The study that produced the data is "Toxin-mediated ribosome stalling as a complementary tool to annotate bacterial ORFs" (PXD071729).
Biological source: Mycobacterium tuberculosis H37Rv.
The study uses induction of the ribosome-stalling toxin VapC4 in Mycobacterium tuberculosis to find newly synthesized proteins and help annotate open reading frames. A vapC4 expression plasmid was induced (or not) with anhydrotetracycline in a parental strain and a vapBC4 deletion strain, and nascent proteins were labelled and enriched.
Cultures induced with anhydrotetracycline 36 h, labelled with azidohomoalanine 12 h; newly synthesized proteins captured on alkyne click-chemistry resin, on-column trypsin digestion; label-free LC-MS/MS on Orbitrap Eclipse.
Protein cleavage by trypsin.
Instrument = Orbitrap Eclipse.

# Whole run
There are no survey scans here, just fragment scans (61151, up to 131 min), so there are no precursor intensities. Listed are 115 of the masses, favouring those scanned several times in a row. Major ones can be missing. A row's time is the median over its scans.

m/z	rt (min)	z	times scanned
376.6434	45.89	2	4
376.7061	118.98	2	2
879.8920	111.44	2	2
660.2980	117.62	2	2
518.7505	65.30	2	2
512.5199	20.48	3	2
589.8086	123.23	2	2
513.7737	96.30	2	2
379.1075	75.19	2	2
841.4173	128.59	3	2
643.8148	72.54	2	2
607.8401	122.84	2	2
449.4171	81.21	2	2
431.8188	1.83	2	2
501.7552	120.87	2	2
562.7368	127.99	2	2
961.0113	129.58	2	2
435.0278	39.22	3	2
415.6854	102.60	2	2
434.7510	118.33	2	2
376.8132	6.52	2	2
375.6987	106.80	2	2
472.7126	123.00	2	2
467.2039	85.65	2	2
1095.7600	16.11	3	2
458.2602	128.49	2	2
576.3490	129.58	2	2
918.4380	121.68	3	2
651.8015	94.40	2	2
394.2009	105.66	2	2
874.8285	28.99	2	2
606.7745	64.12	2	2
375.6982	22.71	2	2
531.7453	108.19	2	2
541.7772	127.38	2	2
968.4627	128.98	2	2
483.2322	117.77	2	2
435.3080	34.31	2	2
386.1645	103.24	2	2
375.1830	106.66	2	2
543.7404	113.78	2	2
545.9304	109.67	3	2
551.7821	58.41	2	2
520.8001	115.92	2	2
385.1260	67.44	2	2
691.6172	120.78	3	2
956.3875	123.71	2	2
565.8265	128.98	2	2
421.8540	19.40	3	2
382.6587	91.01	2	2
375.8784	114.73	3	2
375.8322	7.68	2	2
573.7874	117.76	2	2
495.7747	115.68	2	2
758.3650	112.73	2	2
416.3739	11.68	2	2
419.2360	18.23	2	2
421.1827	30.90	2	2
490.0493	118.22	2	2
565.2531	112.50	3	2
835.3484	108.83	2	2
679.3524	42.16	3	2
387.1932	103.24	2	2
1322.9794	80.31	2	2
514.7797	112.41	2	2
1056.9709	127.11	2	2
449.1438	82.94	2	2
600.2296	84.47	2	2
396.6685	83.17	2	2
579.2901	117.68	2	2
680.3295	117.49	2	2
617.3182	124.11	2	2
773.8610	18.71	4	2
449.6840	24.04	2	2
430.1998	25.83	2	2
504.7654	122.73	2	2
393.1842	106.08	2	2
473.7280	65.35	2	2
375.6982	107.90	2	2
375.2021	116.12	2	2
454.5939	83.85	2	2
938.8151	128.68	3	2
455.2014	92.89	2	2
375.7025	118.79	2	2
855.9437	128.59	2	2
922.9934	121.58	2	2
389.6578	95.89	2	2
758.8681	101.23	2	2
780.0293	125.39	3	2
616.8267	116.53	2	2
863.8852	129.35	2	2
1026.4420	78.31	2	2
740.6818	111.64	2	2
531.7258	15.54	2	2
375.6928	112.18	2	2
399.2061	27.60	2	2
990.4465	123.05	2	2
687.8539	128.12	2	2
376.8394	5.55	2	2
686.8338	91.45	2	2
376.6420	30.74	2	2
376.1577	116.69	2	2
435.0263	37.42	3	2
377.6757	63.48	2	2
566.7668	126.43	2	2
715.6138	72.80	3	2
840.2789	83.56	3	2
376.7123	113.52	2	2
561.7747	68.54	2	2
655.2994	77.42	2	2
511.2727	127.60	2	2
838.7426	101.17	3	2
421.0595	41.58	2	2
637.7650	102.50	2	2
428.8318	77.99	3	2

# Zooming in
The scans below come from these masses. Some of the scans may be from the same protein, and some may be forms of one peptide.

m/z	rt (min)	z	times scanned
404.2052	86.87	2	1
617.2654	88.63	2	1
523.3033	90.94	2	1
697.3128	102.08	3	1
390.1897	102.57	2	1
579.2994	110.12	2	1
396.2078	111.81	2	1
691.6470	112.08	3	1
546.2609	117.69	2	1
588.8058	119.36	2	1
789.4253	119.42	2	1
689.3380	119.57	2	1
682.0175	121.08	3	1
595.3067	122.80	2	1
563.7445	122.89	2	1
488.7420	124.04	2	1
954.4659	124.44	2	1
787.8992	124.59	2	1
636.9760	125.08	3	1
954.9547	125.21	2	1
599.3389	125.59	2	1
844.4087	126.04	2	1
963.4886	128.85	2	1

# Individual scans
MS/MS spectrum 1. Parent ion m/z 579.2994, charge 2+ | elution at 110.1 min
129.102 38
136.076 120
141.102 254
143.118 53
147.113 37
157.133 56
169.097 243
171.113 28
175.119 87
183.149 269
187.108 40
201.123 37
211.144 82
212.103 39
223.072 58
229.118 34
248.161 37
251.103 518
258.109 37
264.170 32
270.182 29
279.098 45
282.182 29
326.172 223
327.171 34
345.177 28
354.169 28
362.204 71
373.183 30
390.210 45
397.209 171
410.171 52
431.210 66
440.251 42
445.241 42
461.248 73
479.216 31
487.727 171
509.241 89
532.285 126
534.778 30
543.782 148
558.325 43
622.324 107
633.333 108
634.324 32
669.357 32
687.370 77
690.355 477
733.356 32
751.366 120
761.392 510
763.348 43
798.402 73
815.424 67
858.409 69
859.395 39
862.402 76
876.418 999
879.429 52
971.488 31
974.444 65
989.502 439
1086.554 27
Leading candidate: APIDAGTAASQR
How sure: 0.99
Next best: none close
Fragment ions: y9+ = 876.418 | y8+ = 761.392 | y7+ = 690.355 | y10+ = 989.502 | internal PI-CO = 183.149 | a2+ = 141.102 | b2+ = 169.097 | internal PID = 326.172 | b4+ = 397.209 | y11++ = 543.782 | y5+ = 532.285 | y6+ = 633.333 | y1+ = 175.119 | internal PI = 211.144 | y4+ = 461.248 | y9-H2O+ = 858.409 | y3+ = 390.210 | y9-NH3+ = 859.395 | internal ID-CO = 201.123 | internal ID = 229.118 | b3-H2O+ = 264.170 | y10-H2O+ = 971.488 | y3-NH3+ = 373.183 | y11-H2O++ = 534.778 | b3+ = 282.182 | y11+ = 1086.554
Probable second peptide in the scan: DYQELM(ox)NTK (2+), giving y1+ = 147.113 | y2+ = 248.161 | b2+ = 279.098 | y3+ = 362.204 | y4+ = 509.241 | y5+ = 622.324 | y6+ = 751.366 | y7+ = 879.429

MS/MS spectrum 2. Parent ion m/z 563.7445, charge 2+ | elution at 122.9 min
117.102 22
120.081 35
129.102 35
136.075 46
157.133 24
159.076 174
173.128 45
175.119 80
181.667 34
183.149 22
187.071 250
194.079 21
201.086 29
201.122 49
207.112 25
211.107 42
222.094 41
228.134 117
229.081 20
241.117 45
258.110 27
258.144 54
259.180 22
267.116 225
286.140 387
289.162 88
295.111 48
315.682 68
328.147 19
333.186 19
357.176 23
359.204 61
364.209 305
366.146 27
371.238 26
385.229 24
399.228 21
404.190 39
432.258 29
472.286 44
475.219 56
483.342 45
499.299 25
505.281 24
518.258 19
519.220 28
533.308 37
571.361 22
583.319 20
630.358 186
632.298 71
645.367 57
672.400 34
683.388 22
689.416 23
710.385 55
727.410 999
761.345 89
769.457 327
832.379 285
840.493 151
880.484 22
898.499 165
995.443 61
Leading candidate: MYAEIDDNR
How sure: 0.99
Next best: none close
Fragment ions: y7+ = 832.379 | a2+ = 267.116 | y6+ = 761.345 | y2+ = 289.162 | y1+ = 175.119 | y5+ = 632.298 | y8+ = 995.443 | b2+ = 295.111 | immonium Y = 136.075 | y3+ = 404.190 | y4+ = 519.220 | b3+ = 366.146

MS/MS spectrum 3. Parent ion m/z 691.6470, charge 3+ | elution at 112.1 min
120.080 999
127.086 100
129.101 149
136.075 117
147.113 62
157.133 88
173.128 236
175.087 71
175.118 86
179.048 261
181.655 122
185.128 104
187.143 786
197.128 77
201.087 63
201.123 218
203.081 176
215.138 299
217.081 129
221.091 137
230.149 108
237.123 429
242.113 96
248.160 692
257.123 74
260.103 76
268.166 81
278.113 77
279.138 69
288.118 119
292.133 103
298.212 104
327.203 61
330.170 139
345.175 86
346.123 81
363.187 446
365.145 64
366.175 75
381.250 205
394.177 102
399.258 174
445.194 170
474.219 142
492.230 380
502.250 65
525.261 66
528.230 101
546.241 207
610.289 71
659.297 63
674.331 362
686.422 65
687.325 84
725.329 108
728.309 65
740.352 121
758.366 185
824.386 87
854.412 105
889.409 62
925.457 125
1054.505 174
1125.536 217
Leading candidate: TISEAGQAMASTEGNVTGMFA
How sure: 0.90
Next best: none close
Fragment ions: immonium F = 120.080 | a2+ = 187.143 | y2+ = 237.123 | b2+ = 215.138 | b8+ = 758.366 | b8-H2O+ = 740.352 | internal SEA = 288.118 | b7+ = 687.325 | b2-H2O+ = 197.128 | internal AGQ = 257.123 | b5+ = 502.250 | b9+ = 889.409

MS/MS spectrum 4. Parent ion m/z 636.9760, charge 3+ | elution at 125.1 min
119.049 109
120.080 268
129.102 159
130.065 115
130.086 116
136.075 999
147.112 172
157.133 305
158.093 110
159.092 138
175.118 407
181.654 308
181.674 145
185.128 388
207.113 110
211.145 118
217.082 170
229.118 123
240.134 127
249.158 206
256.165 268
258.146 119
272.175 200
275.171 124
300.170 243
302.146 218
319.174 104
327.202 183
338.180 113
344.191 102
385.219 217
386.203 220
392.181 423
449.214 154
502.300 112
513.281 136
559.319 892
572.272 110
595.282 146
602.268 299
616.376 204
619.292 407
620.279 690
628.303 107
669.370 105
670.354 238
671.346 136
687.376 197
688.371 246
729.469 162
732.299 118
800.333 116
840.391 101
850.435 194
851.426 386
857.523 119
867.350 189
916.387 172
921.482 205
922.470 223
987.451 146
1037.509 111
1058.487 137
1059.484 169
Leading candidate: LAAAWGGSGSEAYQGVQQK via the M+1 peak
How sure: 0.70
Next best: none close
Fragment ions: immonium Y = 136.075 | y5+ = 559.319 | b2+ = 185.128 | a2+ = 157.133 | b3+ = 256.165 | y6-NH3+ = 670.354 | y3-NH3+ = 386.203 | y3-H2O+ = 385.219 | y8+ = 921.482 | y6+ = 687.376 | y7+ = 850.435 | b4+ = 327.202 | y1+ = 147.112 | b12+ 13C = 1059.484 | y1-H2O+ = 129.102 | b11+ = 987.451 | immonium W = 159.092 | b12+ = 1058.487 | b5+ = 513.281 | y2+ = 275.171 | y2-NH3+ = 258.146 | y1-NH3+ = 130.086 | y4+ = 502.300 | y6++ = 344.191 | b10-H2O+ = 840.391

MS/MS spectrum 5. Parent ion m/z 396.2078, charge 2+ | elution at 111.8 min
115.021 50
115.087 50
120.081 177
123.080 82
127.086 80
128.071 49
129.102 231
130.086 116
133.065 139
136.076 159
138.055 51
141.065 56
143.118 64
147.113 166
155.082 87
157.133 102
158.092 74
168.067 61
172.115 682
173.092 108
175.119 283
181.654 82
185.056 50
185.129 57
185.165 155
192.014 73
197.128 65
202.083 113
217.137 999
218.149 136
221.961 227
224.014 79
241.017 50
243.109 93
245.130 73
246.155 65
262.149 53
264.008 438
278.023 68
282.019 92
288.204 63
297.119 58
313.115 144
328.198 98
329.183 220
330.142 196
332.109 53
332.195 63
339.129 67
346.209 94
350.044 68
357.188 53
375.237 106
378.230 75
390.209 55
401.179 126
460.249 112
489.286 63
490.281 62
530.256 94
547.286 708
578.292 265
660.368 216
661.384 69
Leading candidate: MISNQAK
How sure: 0.99
Next best: none close
Fragment ions: a2+ = 217.137 | y5+ = 547.286 | y1-H2O+ = 129.102 | y3-NH3+ = 329.183 | y6+ = 660.368 | internal SNQ = 330.142 | y1+ = 147.113 | y2+ = 218.149 | internal SNQA = 401.179 | y1-NH3+ = 130.086 | y4+ = 460.249 | y3-H2O+ = 328.198 | y5-NH3+ = 530.256 | y3+ = 346.209 | b2+ = 245.130

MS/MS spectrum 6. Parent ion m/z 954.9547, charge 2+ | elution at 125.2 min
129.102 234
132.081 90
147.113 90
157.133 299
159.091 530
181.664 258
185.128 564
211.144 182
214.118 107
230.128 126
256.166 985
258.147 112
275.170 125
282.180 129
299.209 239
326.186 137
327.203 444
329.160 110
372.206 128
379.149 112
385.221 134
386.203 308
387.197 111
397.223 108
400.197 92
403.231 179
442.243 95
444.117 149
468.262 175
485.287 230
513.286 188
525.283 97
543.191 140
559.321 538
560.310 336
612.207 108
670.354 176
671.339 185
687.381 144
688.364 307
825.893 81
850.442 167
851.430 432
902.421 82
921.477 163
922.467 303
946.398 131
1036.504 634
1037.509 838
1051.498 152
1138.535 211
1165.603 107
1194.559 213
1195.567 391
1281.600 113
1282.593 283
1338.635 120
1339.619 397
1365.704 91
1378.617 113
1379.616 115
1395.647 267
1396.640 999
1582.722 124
Leading candidate: LAAAWGGSGSEAYQ(deam)GVQQK
How sure: 0.90
Next best: none close
Fragment ions: y14+ = 1396.640 | b3+ = 256.166 | b2+ = 185.128 | y5+ = 559.321 | immonium W = 159.091 | b4+ = 327.203 | y7+ = 851.430 | y13+ = 1339.619 | y11+ = 1195.567 | y3-NH3+ = 386.203 | y6+ = 688.364 | y8+ = 922.467 | a2+ = 157.133 | y12+ = 1282.593 | a4+ = 299.209 | y1-H2O+ = 129.102 | a5+ = 485.287 | y10+ = 1138.535 | b5+ = 513.286 | y6-NH3+ = 671.339 | y3+ = 403.231 | y9+ = 1051.498 | y3-H2O+ = 385.221 | y2+ = 275.170 | y15+ = 1582.722 | y14-NH3+ = 1379.616 | y14-H2O+ = 1378.617 | y2-NH3+ = 258.147 | internal AAW = 329.160 | internal AAA = 214.118 | internal AAAW = 400.197 | y1+ = 147.113

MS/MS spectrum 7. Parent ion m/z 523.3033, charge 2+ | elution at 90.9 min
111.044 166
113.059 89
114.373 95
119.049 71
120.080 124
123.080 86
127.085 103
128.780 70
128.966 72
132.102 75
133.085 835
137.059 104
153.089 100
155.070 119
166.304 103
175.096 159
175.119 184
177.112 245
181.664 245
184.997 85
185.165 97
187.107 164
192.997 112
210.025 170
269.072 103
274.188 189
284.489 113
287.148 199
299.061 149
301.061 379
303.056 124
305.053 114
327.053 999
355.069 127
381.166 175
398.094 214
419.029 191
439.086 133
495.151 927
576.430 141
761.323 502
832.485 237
Leading candidate: unassigned

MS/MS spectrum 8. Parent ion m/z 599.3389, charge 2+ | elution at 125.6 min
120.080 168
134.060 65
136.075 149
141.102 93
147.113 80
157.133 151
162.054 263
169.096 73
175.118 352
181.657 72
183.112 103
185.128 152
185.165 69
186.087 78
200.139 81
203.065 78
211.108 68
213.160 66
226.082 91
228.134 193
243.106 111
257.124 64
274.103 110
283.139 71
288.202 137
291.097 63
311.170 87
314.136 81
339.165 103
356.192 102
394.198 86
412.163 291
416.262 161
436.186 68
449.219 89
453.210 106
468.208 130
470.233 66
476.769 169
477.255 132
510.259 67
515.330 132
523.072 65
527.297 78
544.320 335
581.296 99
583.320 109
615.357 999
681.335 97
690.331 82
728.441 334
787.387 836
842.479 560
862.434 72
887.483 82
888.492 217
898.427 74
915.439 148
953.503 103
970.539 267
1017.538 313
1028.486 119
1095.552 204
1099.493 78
Leading candidate: LNQNIAQQLR
How sure: 0.99
Next best: none close
Fragment ions: y5+ = 615.357 | y7+ = 842.479 | y1+ = 175.118 | y4+ = 544.320 | y6+ = 728.441 | y8+ = 970.539 | b2+ = 228.134 | y3+ = 416.262 | internal IA = 185.128 | internal IA-CO = 157.133 | y2+ = 288.202 | y8-NH3++ = 477.255 | b5+ = 583.320 | b4-NH3+ = 453.210 | b3-NH3+ = 339.165 | y8-NH3+ = 953.503 | b3+ = 356.192 | a2+ = 200.139 | y4-NH3+ = 527.297 | b2-NH3+ = 211.108 | b4+ = 470.233 | internal QQ = 257.124

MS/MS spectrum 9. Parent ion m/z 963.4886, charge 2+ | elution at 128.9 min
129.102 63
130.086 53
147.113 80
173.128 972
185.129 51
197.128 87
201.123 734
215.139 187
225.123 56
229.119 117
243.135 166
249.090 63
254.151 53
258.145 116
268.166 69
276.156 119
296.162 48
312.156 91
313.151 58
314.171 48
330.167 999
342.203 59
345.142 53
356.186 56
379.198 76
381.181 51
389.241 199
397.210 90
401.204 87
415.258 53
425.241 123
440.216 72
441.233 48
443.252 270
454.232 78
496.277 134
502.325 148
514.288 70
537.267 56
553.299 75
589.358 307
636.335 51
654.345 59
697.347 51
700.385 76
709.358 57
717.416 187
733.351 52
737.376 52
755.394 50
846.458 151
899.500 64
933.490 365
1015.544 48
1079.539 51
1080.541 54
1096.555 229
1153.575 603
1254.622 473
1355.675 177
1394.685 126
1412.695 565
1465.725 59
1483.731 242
Leading candidate: TVELAGTTGYSEQSLLEK
How sure: 0.99
Next best: none close
Fragment ions: b3+ = 330.167 | a2+ = 173.128 | b2+ = 201.123 | y10+ = 1153.575 | y13+ = 1412.695 | y11+ = 1254.622 | y8+ = 933.490 | y5+ = 589.358 | b4+ = 443.252 | y14+ = 1483.731 | y9+ = 1096.555 | y3+ = 389.241 | internal EL-CO = 215.139 | y6+ = 717.416 | y12+ = 1355.675 | internal EL = 243.135 | y7+ = 846.458 | y4+ = 502.325 | b5-H2O+ = 496.277 | y13-H2O+ = 1394.685 | b4-H2O+ = 425.241 | y2+ = 276.156 | internal VE = 229.119 | y2-H2O+ = 258.145 | b3-H2O+ = 312.156 | y1+ = 147.113 | y6-NH3+ = 700.385 | b6-H2O+ = 553.299 | b5+ = 514.288 | y1-H2O+ = 129.102 | y14-H2O+ = 1465.725 | internal VEL = 342.203 | b7-H2O+ = 654.345 | internal EL-H2O = 225.123 | y9-NH3+ 13C = 1080.541 | internal SEQ = 345.142 | y1-NH3+ = 130.086 | a4+ = 415.258 | internal LA = 185.129 | y9-NH3+ = 1079.539 | b8-H2O+ = 755.394 | internal ELA-H2O = 296.162 | internal ELA = 314.171

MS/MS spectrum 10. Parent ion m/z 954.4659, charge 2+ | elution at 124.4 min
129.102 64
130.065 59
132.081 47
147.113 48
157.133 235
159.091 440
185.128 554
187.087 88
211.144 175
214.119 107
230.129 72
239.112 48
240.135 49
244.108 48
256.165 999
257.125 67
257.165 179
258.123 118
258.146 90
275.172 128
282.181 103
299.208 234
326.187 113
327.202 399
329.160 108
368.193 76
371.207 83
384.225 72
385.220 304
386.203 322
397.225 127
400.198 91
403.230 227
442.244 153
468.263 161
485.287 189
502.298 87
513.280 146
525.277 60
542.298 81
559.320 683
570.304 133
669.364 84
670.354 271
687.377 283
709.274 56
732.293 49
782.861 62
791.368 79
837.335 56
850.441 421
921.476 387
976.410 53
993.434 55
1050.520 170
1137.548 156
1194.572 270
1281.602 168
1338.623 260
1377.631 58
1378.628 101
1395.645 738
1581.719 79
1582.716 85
Against scan 6, the neutral mass is about 0.98 Da lighter. Shared peaks include that scan's b2+, b3+, b4+, b5+, y1+, y2+, y3+ and y5+. Moved by the same mass: that scan's y6+ to 687.377, y7+ to 850.441, y8+ to 921.476, y9+ to 1050.520, y10+ to 1137.548.
Leading candidate: LAAAWGGSGSEAYQGVQQK
How sure: 0.99
Next best: none close
Fragment ions: b3+ = 256.165 | y14+ = 1395.645 | y5+ = 559.320 | b2+ = 185.128 | immonium W = 159.091 | y7+ = 850.441 | b4+ = 327.202 | y8+ = 921.476 | y3-NH3+ = 386.203 | y3-H2O+ = 385.220 | y6+ = 687.377 | y6-NH3+ = 670.354 | y11+ = 1194.572 | y13+ = 1338.623 | a2+ = 157.133 | a4+ = 299.208 | y3+ = 403.230 | a5+ = 485.287 | y9+ = 1050.520 | y12+ = 1281.602 | y10+ = 1137.548 | b5+ = 513.280 | b6+ = 570.304 | y2+ = 275.172 | internal AW = 258.123 | internal AAW = 329.160 | internal AAA = 214.119 | y14-NH3+ = 1378.628 | internal AAAW = 400.198 | y2-NH3+ = 258.146 | y4+ = 502.298 | y15+ 13C = 1582.716 | y5-NH3+ = 542.298 | y15++ = 791.368 | y15+ = 1581.719 | internal AW-CO = 230.129 | internal QQ = 257.125 | y1-H2O+ = 129.102 | y15-NH3++ = 782.861 | y14-H2O+ = 1377.631 | y1+ = 147.113 | internal WG = 244.108

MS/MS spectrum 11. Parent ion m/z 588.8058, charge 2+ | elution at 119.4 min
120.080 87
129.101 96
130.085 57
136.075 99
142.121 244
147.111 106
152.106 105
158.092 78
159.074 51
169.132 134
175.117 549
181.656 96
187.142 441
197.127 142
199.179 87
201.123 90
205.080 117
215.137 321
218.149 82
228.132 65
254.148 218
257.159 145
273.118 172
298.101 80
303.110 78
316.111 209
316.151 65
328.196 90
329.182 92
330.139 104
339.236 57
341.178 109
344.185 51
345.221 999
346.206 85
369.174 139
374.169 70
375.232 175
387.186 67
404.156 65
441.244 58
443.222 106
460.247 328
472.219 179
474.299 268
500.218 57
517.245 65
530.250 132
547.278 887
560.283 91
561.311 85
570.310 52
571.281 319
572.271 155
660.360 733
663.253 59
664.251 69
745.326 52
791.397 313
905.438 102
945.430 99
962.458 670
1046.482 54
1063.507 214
Relative to scan 5, this peptide measures about 385.20 Da heavier. The peaks in common include that scan's y1+, y2+, y3+, y4+, y5+ and y6+.
Leading candidate: LTGNMISNQAK
How sure: 0.99
Next best: none close
Fragment ions: y5+ = 547.278 | y6+ = 660.360 | y9+ = 962.458 | a2+ = 187.142 | y4+ = 460.247 | b2+ = 215.137 | y7+ = 791.397 | b3-H2O+ = 254.148 | y10+ = 1063.507 | internal TGN = 273.118 | b2-H2O+ = 197.127 | b4-NH3+ = 369.174 | y5-NH3+ = 530.250 | y4-NH3+ = 443.222 | y1+ = 147.111 | internal SNQ = 330.139 | y8+ = 905.438 | y9-NH3+ = 945.430 | y1-H2O+ = 129.101 | y3-NH3+ = 329.182 | y3-H2O+ = 328.196 | y2-NH3+ = 201.123 | y3+ = 346.206 | y2+ = 218.149 | internal GNM = 303.110 | b5+ = 517.245 | internal TGNM = 404.156 | y1-NH3+ = 130.085 | b5-NH3+ = 500.218 | y10-NH3+ = 1046.482 | internal TG = 159.074

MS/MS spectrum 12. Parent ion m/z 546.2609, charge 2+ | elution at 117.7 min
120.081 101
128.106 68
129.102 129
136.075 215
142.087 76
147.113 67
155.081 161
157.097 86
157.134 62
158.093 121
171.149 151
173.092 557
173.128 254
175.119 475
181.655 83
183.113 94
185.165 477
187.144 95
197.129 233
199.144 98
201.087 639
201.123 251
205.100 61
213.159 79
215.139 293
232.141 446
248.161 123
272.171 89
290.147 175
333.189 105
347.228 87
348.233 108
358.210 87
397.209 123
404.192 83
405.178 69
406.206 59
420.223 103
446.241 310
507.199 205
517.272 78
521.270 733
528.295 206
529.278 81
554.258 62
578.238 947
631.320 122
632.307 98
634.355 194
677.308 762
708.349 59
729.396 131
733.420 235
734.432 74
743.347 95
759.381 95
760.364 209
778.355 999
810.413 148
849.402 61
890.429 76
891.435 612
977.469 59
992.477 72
Leading candidate: AELTVAC(cam)DGR
How sure: 0.99
Next best: none close
Fragment ions: y7+ = 778.355 | y5+ = 578.238 | y6+ = 677.308 | b2+ = 201.087 | y8+ = 891.435 | a2+ = 173.092 | y1+ = 175.119 | y2+ = 232.141 | internal LT = 215.139 | internal TV-CO = 173.128 | internal TV = 201.123 | internal LT-H2O = 197.129 | y4+ = 507.199 | b4-H2O+ = 397.209 | y1-NH3+ = 158.093 | internal LT-CO = 187.144 | internal TV-H2O = 183.113

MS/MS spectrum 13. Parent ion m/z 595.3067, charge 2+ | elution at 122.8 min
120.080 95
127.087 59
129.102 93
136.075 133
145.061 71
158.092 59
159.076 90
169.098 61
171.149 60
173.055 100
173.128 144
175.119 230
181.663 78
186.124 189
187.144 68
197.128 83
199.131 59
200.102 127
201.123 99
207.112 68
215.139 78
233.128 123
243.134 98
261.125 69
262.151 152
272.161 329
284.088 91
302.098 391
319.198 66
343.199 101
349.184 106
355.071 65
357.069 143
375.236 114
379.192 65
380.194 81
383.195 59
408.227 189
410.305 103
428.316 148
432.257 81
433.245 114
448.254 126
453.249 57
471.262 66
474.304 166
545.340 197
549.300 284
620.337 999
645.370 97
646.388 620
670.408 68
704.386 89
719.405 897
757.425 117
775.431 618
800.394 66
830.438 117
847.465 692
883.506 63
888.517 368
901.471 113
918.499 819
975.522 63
Leading candidate: DGELETAVISR
How sure: 0.99
Next best: none close
Fragment ions: y6+ = 646.388 | y7+ = 775.431 | b3+ = 302.098 | y8+ = 888.517 | internal TAV = 272.161 | y1+ = 175.119 | y5+ = 545.340 | y4+ = 474.304 | y2+ = 262.151 | y7-H2O+ = 757.425 | y3+ = 375.236 | b2+ = 173.055 | b3-H2O+ = 284.088 | a2+ = 145.061 | y1-NH3+ = 158.092

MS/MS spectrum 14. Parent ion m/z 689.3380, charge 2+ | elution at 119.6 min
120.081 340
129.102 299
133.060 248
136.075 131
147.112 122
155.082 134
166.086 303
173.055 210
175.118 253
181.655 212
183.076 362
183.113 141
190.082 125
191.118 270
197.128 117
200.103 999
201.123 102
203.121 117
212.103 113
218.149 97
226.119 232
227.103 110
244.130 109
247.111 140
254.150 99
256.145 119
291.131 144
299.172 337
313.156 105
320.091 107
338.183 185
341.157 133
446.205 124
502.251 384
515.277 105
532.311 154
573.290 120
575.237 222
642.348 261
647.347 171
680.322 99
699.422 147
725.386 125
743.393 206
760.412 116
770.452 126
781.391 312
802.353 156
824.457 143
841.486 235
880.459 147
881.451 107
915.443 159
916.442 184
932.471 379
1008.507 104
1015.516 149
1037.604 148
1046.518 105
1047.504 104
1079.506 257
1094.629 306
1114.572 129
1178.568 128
Leading candidate: AQVM(ox)GDLDKLTGN
How sure: 0.99
Next best: none close
Fragment ions: b2+ = 200.103 | y9+ = 932.471 | b2-NH3+ = 183.076 | b3+ = 299.172 | y10+ = 1079.506 | y1+ = 133.060 | y2-NH3+ = 173.055 | y7-NH3+ = 743.393 | y9-NH3+ 13C = 916.442 | y6+ = 647.347 | y9-NH3+ = 915.443 | y5+ = 532.311 | y3+ = 291.131 | y11-CH4SO+ = 1114.572 | y11+ = 1178.568 | y2+ = 190.082 | b4+ = 446.205 | y7+ = 760.412 | internal M(ox)GD = 320.091 | y5-NH3+ = 515.277 | prec-H2O++ = 680.322

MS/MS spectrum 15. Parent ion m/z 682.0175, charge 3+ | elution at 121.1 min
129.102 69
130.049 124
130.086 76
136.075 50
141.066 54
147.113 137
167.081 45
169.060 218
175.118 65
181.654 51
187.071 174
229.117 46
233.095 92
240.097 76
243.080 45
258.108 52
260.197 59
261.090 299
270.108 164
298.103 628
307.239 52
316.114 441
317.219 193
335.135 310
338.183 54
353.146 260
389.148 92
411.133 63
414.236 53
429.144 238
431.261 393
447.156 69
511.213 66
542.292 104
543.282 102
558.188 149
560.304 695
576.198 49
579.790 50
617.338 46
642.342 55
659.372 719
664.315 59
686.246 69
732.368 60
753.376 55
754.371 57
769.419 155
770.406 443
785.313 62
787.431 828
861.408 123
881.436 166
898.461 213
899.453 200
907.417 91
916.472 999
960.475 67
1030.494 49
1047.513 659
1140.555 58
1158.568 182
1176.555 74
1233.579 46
Leading candidate: QTLTEAQLPTVEDVNTQR via the M+1 peak
How sure: 0.85
Next best: none close
Fragment ions: y16-H2O++ = 898.461 | y10+ = 1158.568 | y7+ = 861.408 | y8+ = 960.475 | y1+ = 175.118 | y6+ = 732.368 | y10-H2O+ = 1140.555 | b7-H2O+ = 754.371 | y10++ = 579.790 | y5+ = 617.338

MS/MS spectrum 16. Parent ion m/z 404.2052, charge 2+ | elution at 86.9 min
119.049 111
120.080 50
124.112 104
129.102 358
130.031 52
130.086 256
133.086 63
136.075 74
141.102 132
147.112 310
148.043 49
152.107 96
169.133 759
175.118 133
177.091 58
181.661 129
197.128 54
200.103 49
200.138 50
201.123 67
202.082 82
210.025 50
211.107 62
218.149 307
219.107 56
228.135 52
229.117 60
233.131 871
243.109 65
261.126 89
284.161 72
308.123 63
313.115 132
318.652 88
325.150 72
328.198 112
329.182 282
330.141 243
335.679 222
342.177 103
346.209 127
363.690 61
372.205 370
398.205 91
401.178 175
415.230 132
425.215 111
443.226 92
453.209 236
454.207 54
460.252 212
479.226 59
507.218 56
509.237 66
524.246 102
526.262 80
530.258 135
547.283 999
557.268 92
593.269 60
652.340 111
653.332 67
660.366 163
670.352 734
Against scan 5, the neutral mass is about 15.99 Da heavier. Recurring here: scan 5's y1+, y2+, y3+, y4+, y5+ and y6+. Shifted by that mass: that scan's b2+ to 261.126.
Leading candidate: M(ox)ISNQAK
How sure: 0.99
Next best: none close
Fragment ions: y5+ = 547.283 | a2+ = 233.131 | prec-CH4SO++ = 372.205 | y1-H2O+ = 129.102 | y1+ = 147.112 | y2+ = 218.149 | y3-NH3+ = 329.182 | y1-NH3+ = 130.086 | internal SNQ = 330.141 | y4+ = 460.252 | internal SNQA = 401.178 | y6+ = 660.366 | y5-NH3+ = 530.258 | y3+ = 346.209 | y3-H2O+ = 328.198 | y4-NH3+ = 443.226 | b4-CH4SO+ = 398.205 | b2+ = 261.126 | b5-CH4SO+ = 526.262 | b3-CH4SO+ = 284.161 | y2-NH3+ = 201.123 | b2-CH4SO+ = 197.128 | y2-H2O+ = 200.138

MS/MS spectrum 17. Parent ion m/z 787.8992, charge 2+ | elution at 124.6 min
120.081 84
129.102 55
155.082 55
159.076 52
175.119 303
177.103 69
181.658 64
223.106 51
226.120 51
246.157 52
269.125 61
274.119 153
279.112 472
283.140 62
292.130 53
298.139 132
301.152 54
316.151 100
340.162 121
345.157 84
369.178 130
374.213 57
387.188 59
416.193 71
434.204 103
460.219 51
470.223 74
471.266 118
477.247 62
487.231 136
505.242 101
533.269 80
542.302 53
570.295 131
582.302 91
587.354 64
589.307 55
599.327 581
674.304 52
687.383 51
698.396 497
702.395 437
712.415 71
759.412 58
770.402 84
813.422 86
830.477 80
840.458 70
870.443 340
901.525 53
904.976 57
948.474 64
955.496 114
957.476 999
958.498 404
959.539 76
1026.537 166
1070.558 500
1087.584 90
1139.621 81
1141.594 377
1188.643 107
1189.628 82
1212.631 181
Leading candidate: GFSAAAISGDVPQAQR
How sure: 0.99
Next best: none close
Fragment ions: y9+ = 957.476 | y5+ = 599.327 | y10+ = 1070.558 | y6+ = 698.396 | y11+ = 1141.594 | y8+ = 870.443 | y1+ = 175.119 | y12+ = 1212.631 | b3-H2O+ = 274.119 | b6-H2O+ = 487.231 | internal GDVP = 369.178 | b5+ = 434.204 | b6+ = 505.242 | y5-NH3+ = 582.302 | y7+ = 813.422 | b4-H2O+ = 345.157 | immonium F = 120.081 | b5-H2O+ = 416.193 | a2+ = 177.103 | a6+ = 477.247 | y3+ = 374.213 | internal SAAA = 301.152 | b3+ = 292.130 | internal SA = 159.076 | internal PQ = 226.120
Probable second peptide in the scan: SYGEIADQIGAPGAAR (2+), giving y2+ = 246.157 | y5+ = 471.266 | y6+ = 542.302 | y8+ = 712.415 | y10+ = 955.496 | y11+ = 1026.537 | y12+ = 1139.621

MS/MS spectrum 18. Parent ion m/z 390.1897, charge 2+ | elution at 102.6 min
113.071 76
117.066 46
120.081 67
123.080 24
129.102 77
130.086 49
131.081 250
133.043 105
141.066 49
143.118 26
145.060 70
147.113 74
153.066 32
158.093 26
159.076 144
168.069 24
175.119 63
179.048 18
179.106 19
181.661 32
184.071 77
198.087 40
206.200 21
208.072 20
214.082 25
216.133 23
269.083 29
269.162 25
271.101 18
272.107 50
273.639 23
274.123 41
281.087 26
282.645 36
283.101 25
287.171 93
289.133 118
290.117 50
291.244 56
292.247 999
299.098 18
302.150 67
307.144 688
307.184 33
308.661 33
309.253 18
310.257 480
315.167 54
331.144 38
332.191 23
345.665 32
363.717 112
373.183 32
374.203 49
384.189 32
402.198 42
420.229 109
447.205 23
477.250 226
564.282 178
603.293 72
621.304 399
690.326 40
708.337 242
Leading candidate: ASGSGLC(cam)K
How sure: 0.99
Next best: none close
Fragment ions: y2+ = 307.144 | y6+ = 621.304 | a2+ = 131.081 | y7+ = 708.337 | y4+ = 477.250 | y5+ = 564.282 | b2+ = 159.076 | y2-H2O+ = 289.133 | y3+ = 420.229 | immonium C(cam) = 133.043 | y1-H2O+ = 129.102 | y1+ = 147.113 | y6-H2O+ = 603.293 | internal SG = 145.060 | y6-H2O++ = 302.150 | internal GSGL = 315.167 | y2-NH3+ = 290.117 | b2-H2O+ = 141.066 | y1-NH3+ = 130.086 | internal SG-CO = 117.066 | internal LC(cam) = 274.123 | b3-H2O+ = 198.087 | y7-H2O+ = 690.326 | internal GLC(cam) = 331.144 | y5++ = 282.645 | y7-H2O++ = 345.665 | y5-H2O++ = 273.639

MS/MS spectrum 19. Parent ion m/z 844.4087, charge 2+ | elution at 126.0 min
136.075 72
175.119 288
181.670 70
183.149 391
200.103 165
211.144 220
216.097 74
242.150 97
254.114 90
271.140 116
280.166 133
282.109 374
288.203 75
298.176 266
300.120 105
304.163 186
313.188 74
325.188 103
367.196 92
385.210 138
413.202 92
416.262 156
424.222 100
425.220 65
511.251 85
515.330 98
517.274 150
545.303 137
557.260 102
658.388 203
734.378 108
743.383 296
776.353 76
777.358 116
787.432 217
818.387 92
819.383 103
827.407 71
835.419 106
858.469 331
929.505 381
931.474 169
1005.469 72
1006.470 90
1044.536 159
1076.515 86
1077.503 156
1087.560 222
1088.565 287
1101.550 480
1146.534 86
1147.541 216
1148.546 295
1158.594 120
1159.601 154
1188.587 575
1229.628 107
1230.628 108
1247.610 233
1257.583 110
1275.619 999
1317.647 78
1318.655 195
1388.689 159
Leading candidate: DSPLSSGDAAELEQLR
How sure: 0.99
Next best: none close
Fragment ions: y12+ = 1275.619 | y11+ = 1188.587 | y10+ = 1101.550 | internal PL-CO = 183.149 | y8+ = 929.505 | b3-H2O+ = 282.109 | y7+ = 858.469 | y14++ = 743.383 | y1+ = 175.119 | internal SPL = 298.176 | internal PL = 211.144 | y6+ = 787.432 | y5+ = 658.388 | y9+ = 1044.536 | y3+ = 416.262 | a4+ = 385.210 | y4+ = 545.303 | internal SPL-H2O = 280.166 | y14-H2O++ = 734.378 | b3+ = 300.120 | internal PLSSGD = 557.260 | internal QL = 242.150 | b4+ = 413.202 | y2+ = 288.203

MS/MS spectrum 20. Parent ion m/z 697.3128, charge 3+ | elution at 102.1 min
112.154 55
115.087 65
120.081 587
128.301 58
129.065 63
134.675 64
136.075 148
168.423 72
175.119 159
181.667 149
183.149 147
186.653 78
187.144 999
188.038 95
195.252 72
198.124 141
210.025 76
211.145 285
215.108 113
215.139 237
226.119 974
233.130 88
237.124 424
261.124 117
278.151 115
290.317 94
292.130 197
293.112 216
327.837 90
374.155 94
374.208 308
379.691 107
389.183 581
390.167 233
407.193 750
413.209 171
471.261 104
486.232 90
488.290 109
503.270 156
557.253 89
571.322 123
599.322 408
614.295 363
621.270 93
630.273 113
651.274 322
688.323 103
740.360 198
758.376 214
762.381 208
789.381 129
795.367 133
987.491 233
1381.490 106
Leading candidate: TISEAGQAM(ox)ASTEGNVTGMFA via the M+1 peak
How sure: 0.35
Next best: TISEAGQAMASTEGNVTGM(ox)FA via the M+1 peak, probability 0.25
Fragment ions under the best match: a2+ = 187.144 | immonium F = 120.081 | internal VTGM = 389.183 | y2+ = 237.124 | b2+ = 215.139 | b8+ = 758.376 | b8-H2O+ = 740.360 | b4-H2O+ = 413.209

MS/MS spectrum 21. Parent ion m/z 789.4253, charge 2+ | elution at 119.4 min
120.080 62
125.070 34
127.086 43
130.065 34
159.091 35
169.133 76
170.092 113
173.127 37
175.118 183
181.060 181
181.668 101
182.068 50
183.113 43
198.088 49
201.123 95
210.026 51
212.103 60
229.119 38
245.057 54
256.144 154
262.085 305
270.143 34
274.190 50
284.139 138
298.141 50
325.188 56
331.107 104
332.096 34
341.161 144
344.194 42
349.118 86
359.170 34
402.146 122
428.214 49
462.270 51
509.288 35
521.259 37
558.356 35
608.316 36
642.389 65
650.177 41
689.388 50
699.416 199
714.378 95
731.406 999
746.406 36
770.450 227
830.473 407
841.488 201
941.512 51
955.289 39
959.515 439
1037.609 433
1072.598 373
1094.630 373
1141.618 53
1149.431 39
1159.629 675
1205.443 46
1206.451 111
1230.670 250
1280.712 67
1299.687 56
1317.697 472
Leading candidate: (ac)-SAPWGPVAAGPSALVR
How sure: 0.99
Next best: none close
Fragment ions: y11+ = 1037.609 | y12+ = 1094.630 | y8+ = 770.450 | y9+ = 841.488 | y7+ = 699.416 | y1+ = 175.118 | internal PWG = 341.161 | y13+ = 1280.712 | y6+ = 642.389 | internal GPVA = 325.188 | y10-NH3++ = 462.270 | y14++ = 689.388 | y2+ = 274.190 | b3+ = 298.141 | internal PWGPVA = 608.316 | immonium W = 159.091 | a3+ = 270.143
Probable second peptide in the scan: NM(ox)SASLEVPTATSVR (2+), giving b2+ = 262.085 | b3+ = 349.118 | y7+ = 731.406 | y8+ = 830.473 | y9+ = 959.515 | y10+ = 1072.598 | y11+ = 1159.629 | y12+ = 1230.670 | y13+ = 1317.697

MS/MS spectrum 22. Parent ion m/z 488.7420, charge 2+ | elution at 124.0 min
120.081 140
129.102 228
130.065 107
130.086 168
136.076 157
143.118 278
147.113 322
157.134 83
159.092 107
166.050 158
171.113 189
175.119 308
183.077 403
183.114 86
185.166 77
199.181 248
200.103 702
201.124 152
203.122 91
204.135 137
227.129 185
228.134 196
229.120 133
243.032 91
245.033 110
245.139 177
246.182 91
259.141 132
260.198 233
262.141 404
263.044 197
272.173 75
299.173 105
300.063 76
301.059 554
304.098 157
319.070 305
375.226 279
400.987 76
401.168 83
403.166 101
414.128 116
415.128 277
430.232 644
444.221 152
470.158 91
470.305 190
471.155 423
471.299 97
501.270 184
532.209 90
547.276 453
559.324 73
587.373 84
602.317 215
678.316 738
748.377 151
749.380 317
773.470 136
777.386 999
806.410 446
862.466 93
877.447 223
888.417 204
Against scan 14, the neutral mass is about 401.19 Da lighter. Shared peaks include scan 14's b2+ and b3+. Moved by the same mass: scan 14's y10+ to 678.316 (y6+ here), y11+ to 777.386 (y7+ here).
Leading candidate: AQVMGDLDK
How sure: 0.99
Next best: none close
Fragment ions: y7+ = 777.386 | y6+ = 678.316 | b2+ = 200.103 | y5+ = 547.276 | y2+ = 262.141 | b2-NH3+ = 183.077 | y1+ = 147.113 | y3+ = 375.226 | y1-H2O+ = 129.102 | y8-NH3+ = 888.417 | y1-NH3+ = 130.086 | internal MGD = 304.098 | y8-H2O++ = 444.221 | b3+ = 299.173 | internal VMGD = 403.166 | internal GDLD = 401.168

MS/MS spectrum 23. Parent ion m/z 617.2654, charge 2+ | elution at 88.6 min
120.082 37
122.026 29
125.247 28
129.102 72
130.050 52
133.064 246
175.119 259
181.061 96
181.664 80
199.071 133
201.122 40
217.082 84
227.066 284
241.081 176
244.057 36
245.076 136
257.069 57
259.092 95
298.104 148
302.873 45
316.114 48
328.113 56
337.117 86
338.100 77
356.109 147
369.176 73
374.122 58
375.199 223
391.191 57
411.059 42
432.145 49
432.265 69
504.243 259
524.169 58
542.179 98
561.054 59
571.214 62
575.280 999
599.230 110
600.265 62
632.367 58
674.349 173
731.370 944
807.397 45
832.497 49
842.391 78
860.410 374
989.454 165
Leading candidate: EDEEGVAEAER
How sure: 0.99
Next best: none close
Fragment ions: y5+ = 575.280 | y7+ = 731.370 | y8+ = 860.410 | b2-H2O+ = 227.066 | y4+ = 504.243 | y1+ = 175.119 | y3+ = 375.199 | internal EE-H2O = 241.081 | y6+ = 674.349 | y9+ = 989.454 | internal EEG-H2O = 298.104 | b3-H2O+ = 356.109 | b2+ = 245.076 | b5-H2O+ = 542.179 | internal EE = 259.092 | a2+ = 217.082 | b3+ = 374.122 | internal EEG = 316.114

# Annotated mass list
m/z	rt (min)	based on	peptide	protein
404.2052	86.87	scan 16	M(ox)ISNQAK	espE
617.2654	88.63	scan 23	EDEEGVAEAER	espE
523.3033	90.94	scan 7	unassigned	-
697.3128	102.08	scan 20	TISEAGQAM(ox)ASTEGNVTGMFA via the M+1 peak (only a guess)	esxA, if the peptide is right
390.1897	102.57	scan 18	ASGSGLC(cam)K	espE
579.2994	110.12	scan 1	APIDAGTAASQR	espE
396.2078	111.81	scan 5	MISNQAK	espE
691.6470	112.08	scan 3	TISEAGQAMASTEGNVTGMFA	esxA
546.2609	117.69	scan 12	AELTVAC(cam)DGR	Probable oxidoreductase (O65936)
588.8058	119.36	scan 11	LTGNMISNQAK	espE
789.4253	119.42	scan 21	(ac)-SAPWGPVAAGPSALVR	parA
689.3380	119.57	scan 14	AQVM(ox)GDLDKLTGN	espE
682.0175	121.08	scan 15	QTLTEAQLPTVEDVNTQR via the M+1 peak	deaD
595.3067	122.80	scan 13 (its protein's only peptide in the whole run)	DGELETAVISR	Conserved protein (P71897) (rests on one peptide)
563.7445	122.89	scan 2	MYAEIDDNR	mpa
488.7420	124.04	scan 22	AQVMGDLDK	espE
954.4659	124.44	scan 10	LAAAWGGSGSEAYQGVQQK	esxA
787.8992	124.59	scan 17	GFSAAAISGDVPQAQR	deaD
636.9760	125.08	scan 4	LAAAWGGSGSEAYQGVQQK via the M+1 peak (uncertain)	esxA, if the peptide is right
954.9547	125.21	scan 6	LAAAWGGSGSEAYQ(deam)GVQQK	esxA
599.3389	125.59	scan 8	LNQNIAQQLR	espE
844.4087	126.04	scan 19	DSPLSSGDAAELEQLR	mpa
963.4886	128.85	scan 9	TVELAGTTGYSEQSLLEK	fadE23

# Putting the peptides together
- Scans 1, 5, 8, 11, 14, 16, 18, 22 and 23: 8 peptides of ESX-1 secretion-associated protein EspE (espE, P9WJD3). These scans cover residues 2-9, 65-94 and 373-395 of its 402 residues.
- Scans 2 and 19: 2 peptides of Proteasome-associated ATPase (mpa, P9WQN5). These scans cover residues 15-30 and 486-494 of its 609 residues.
- Scans 3, 6 and 10: 2 peptides of 6 kDa early secretory antigenic target (esxA, P9WNK7). These scans cover residues 39-57 and 75-95 of its 95 residues. Scans 4 and 20 may belong here too.
- Scans 15 and 17: 2 peptides of ATP-dependent RNA helicase DeaD (deaD, P9WH05). These scans cover residues 274-289 and 371-388 of its 563 residues.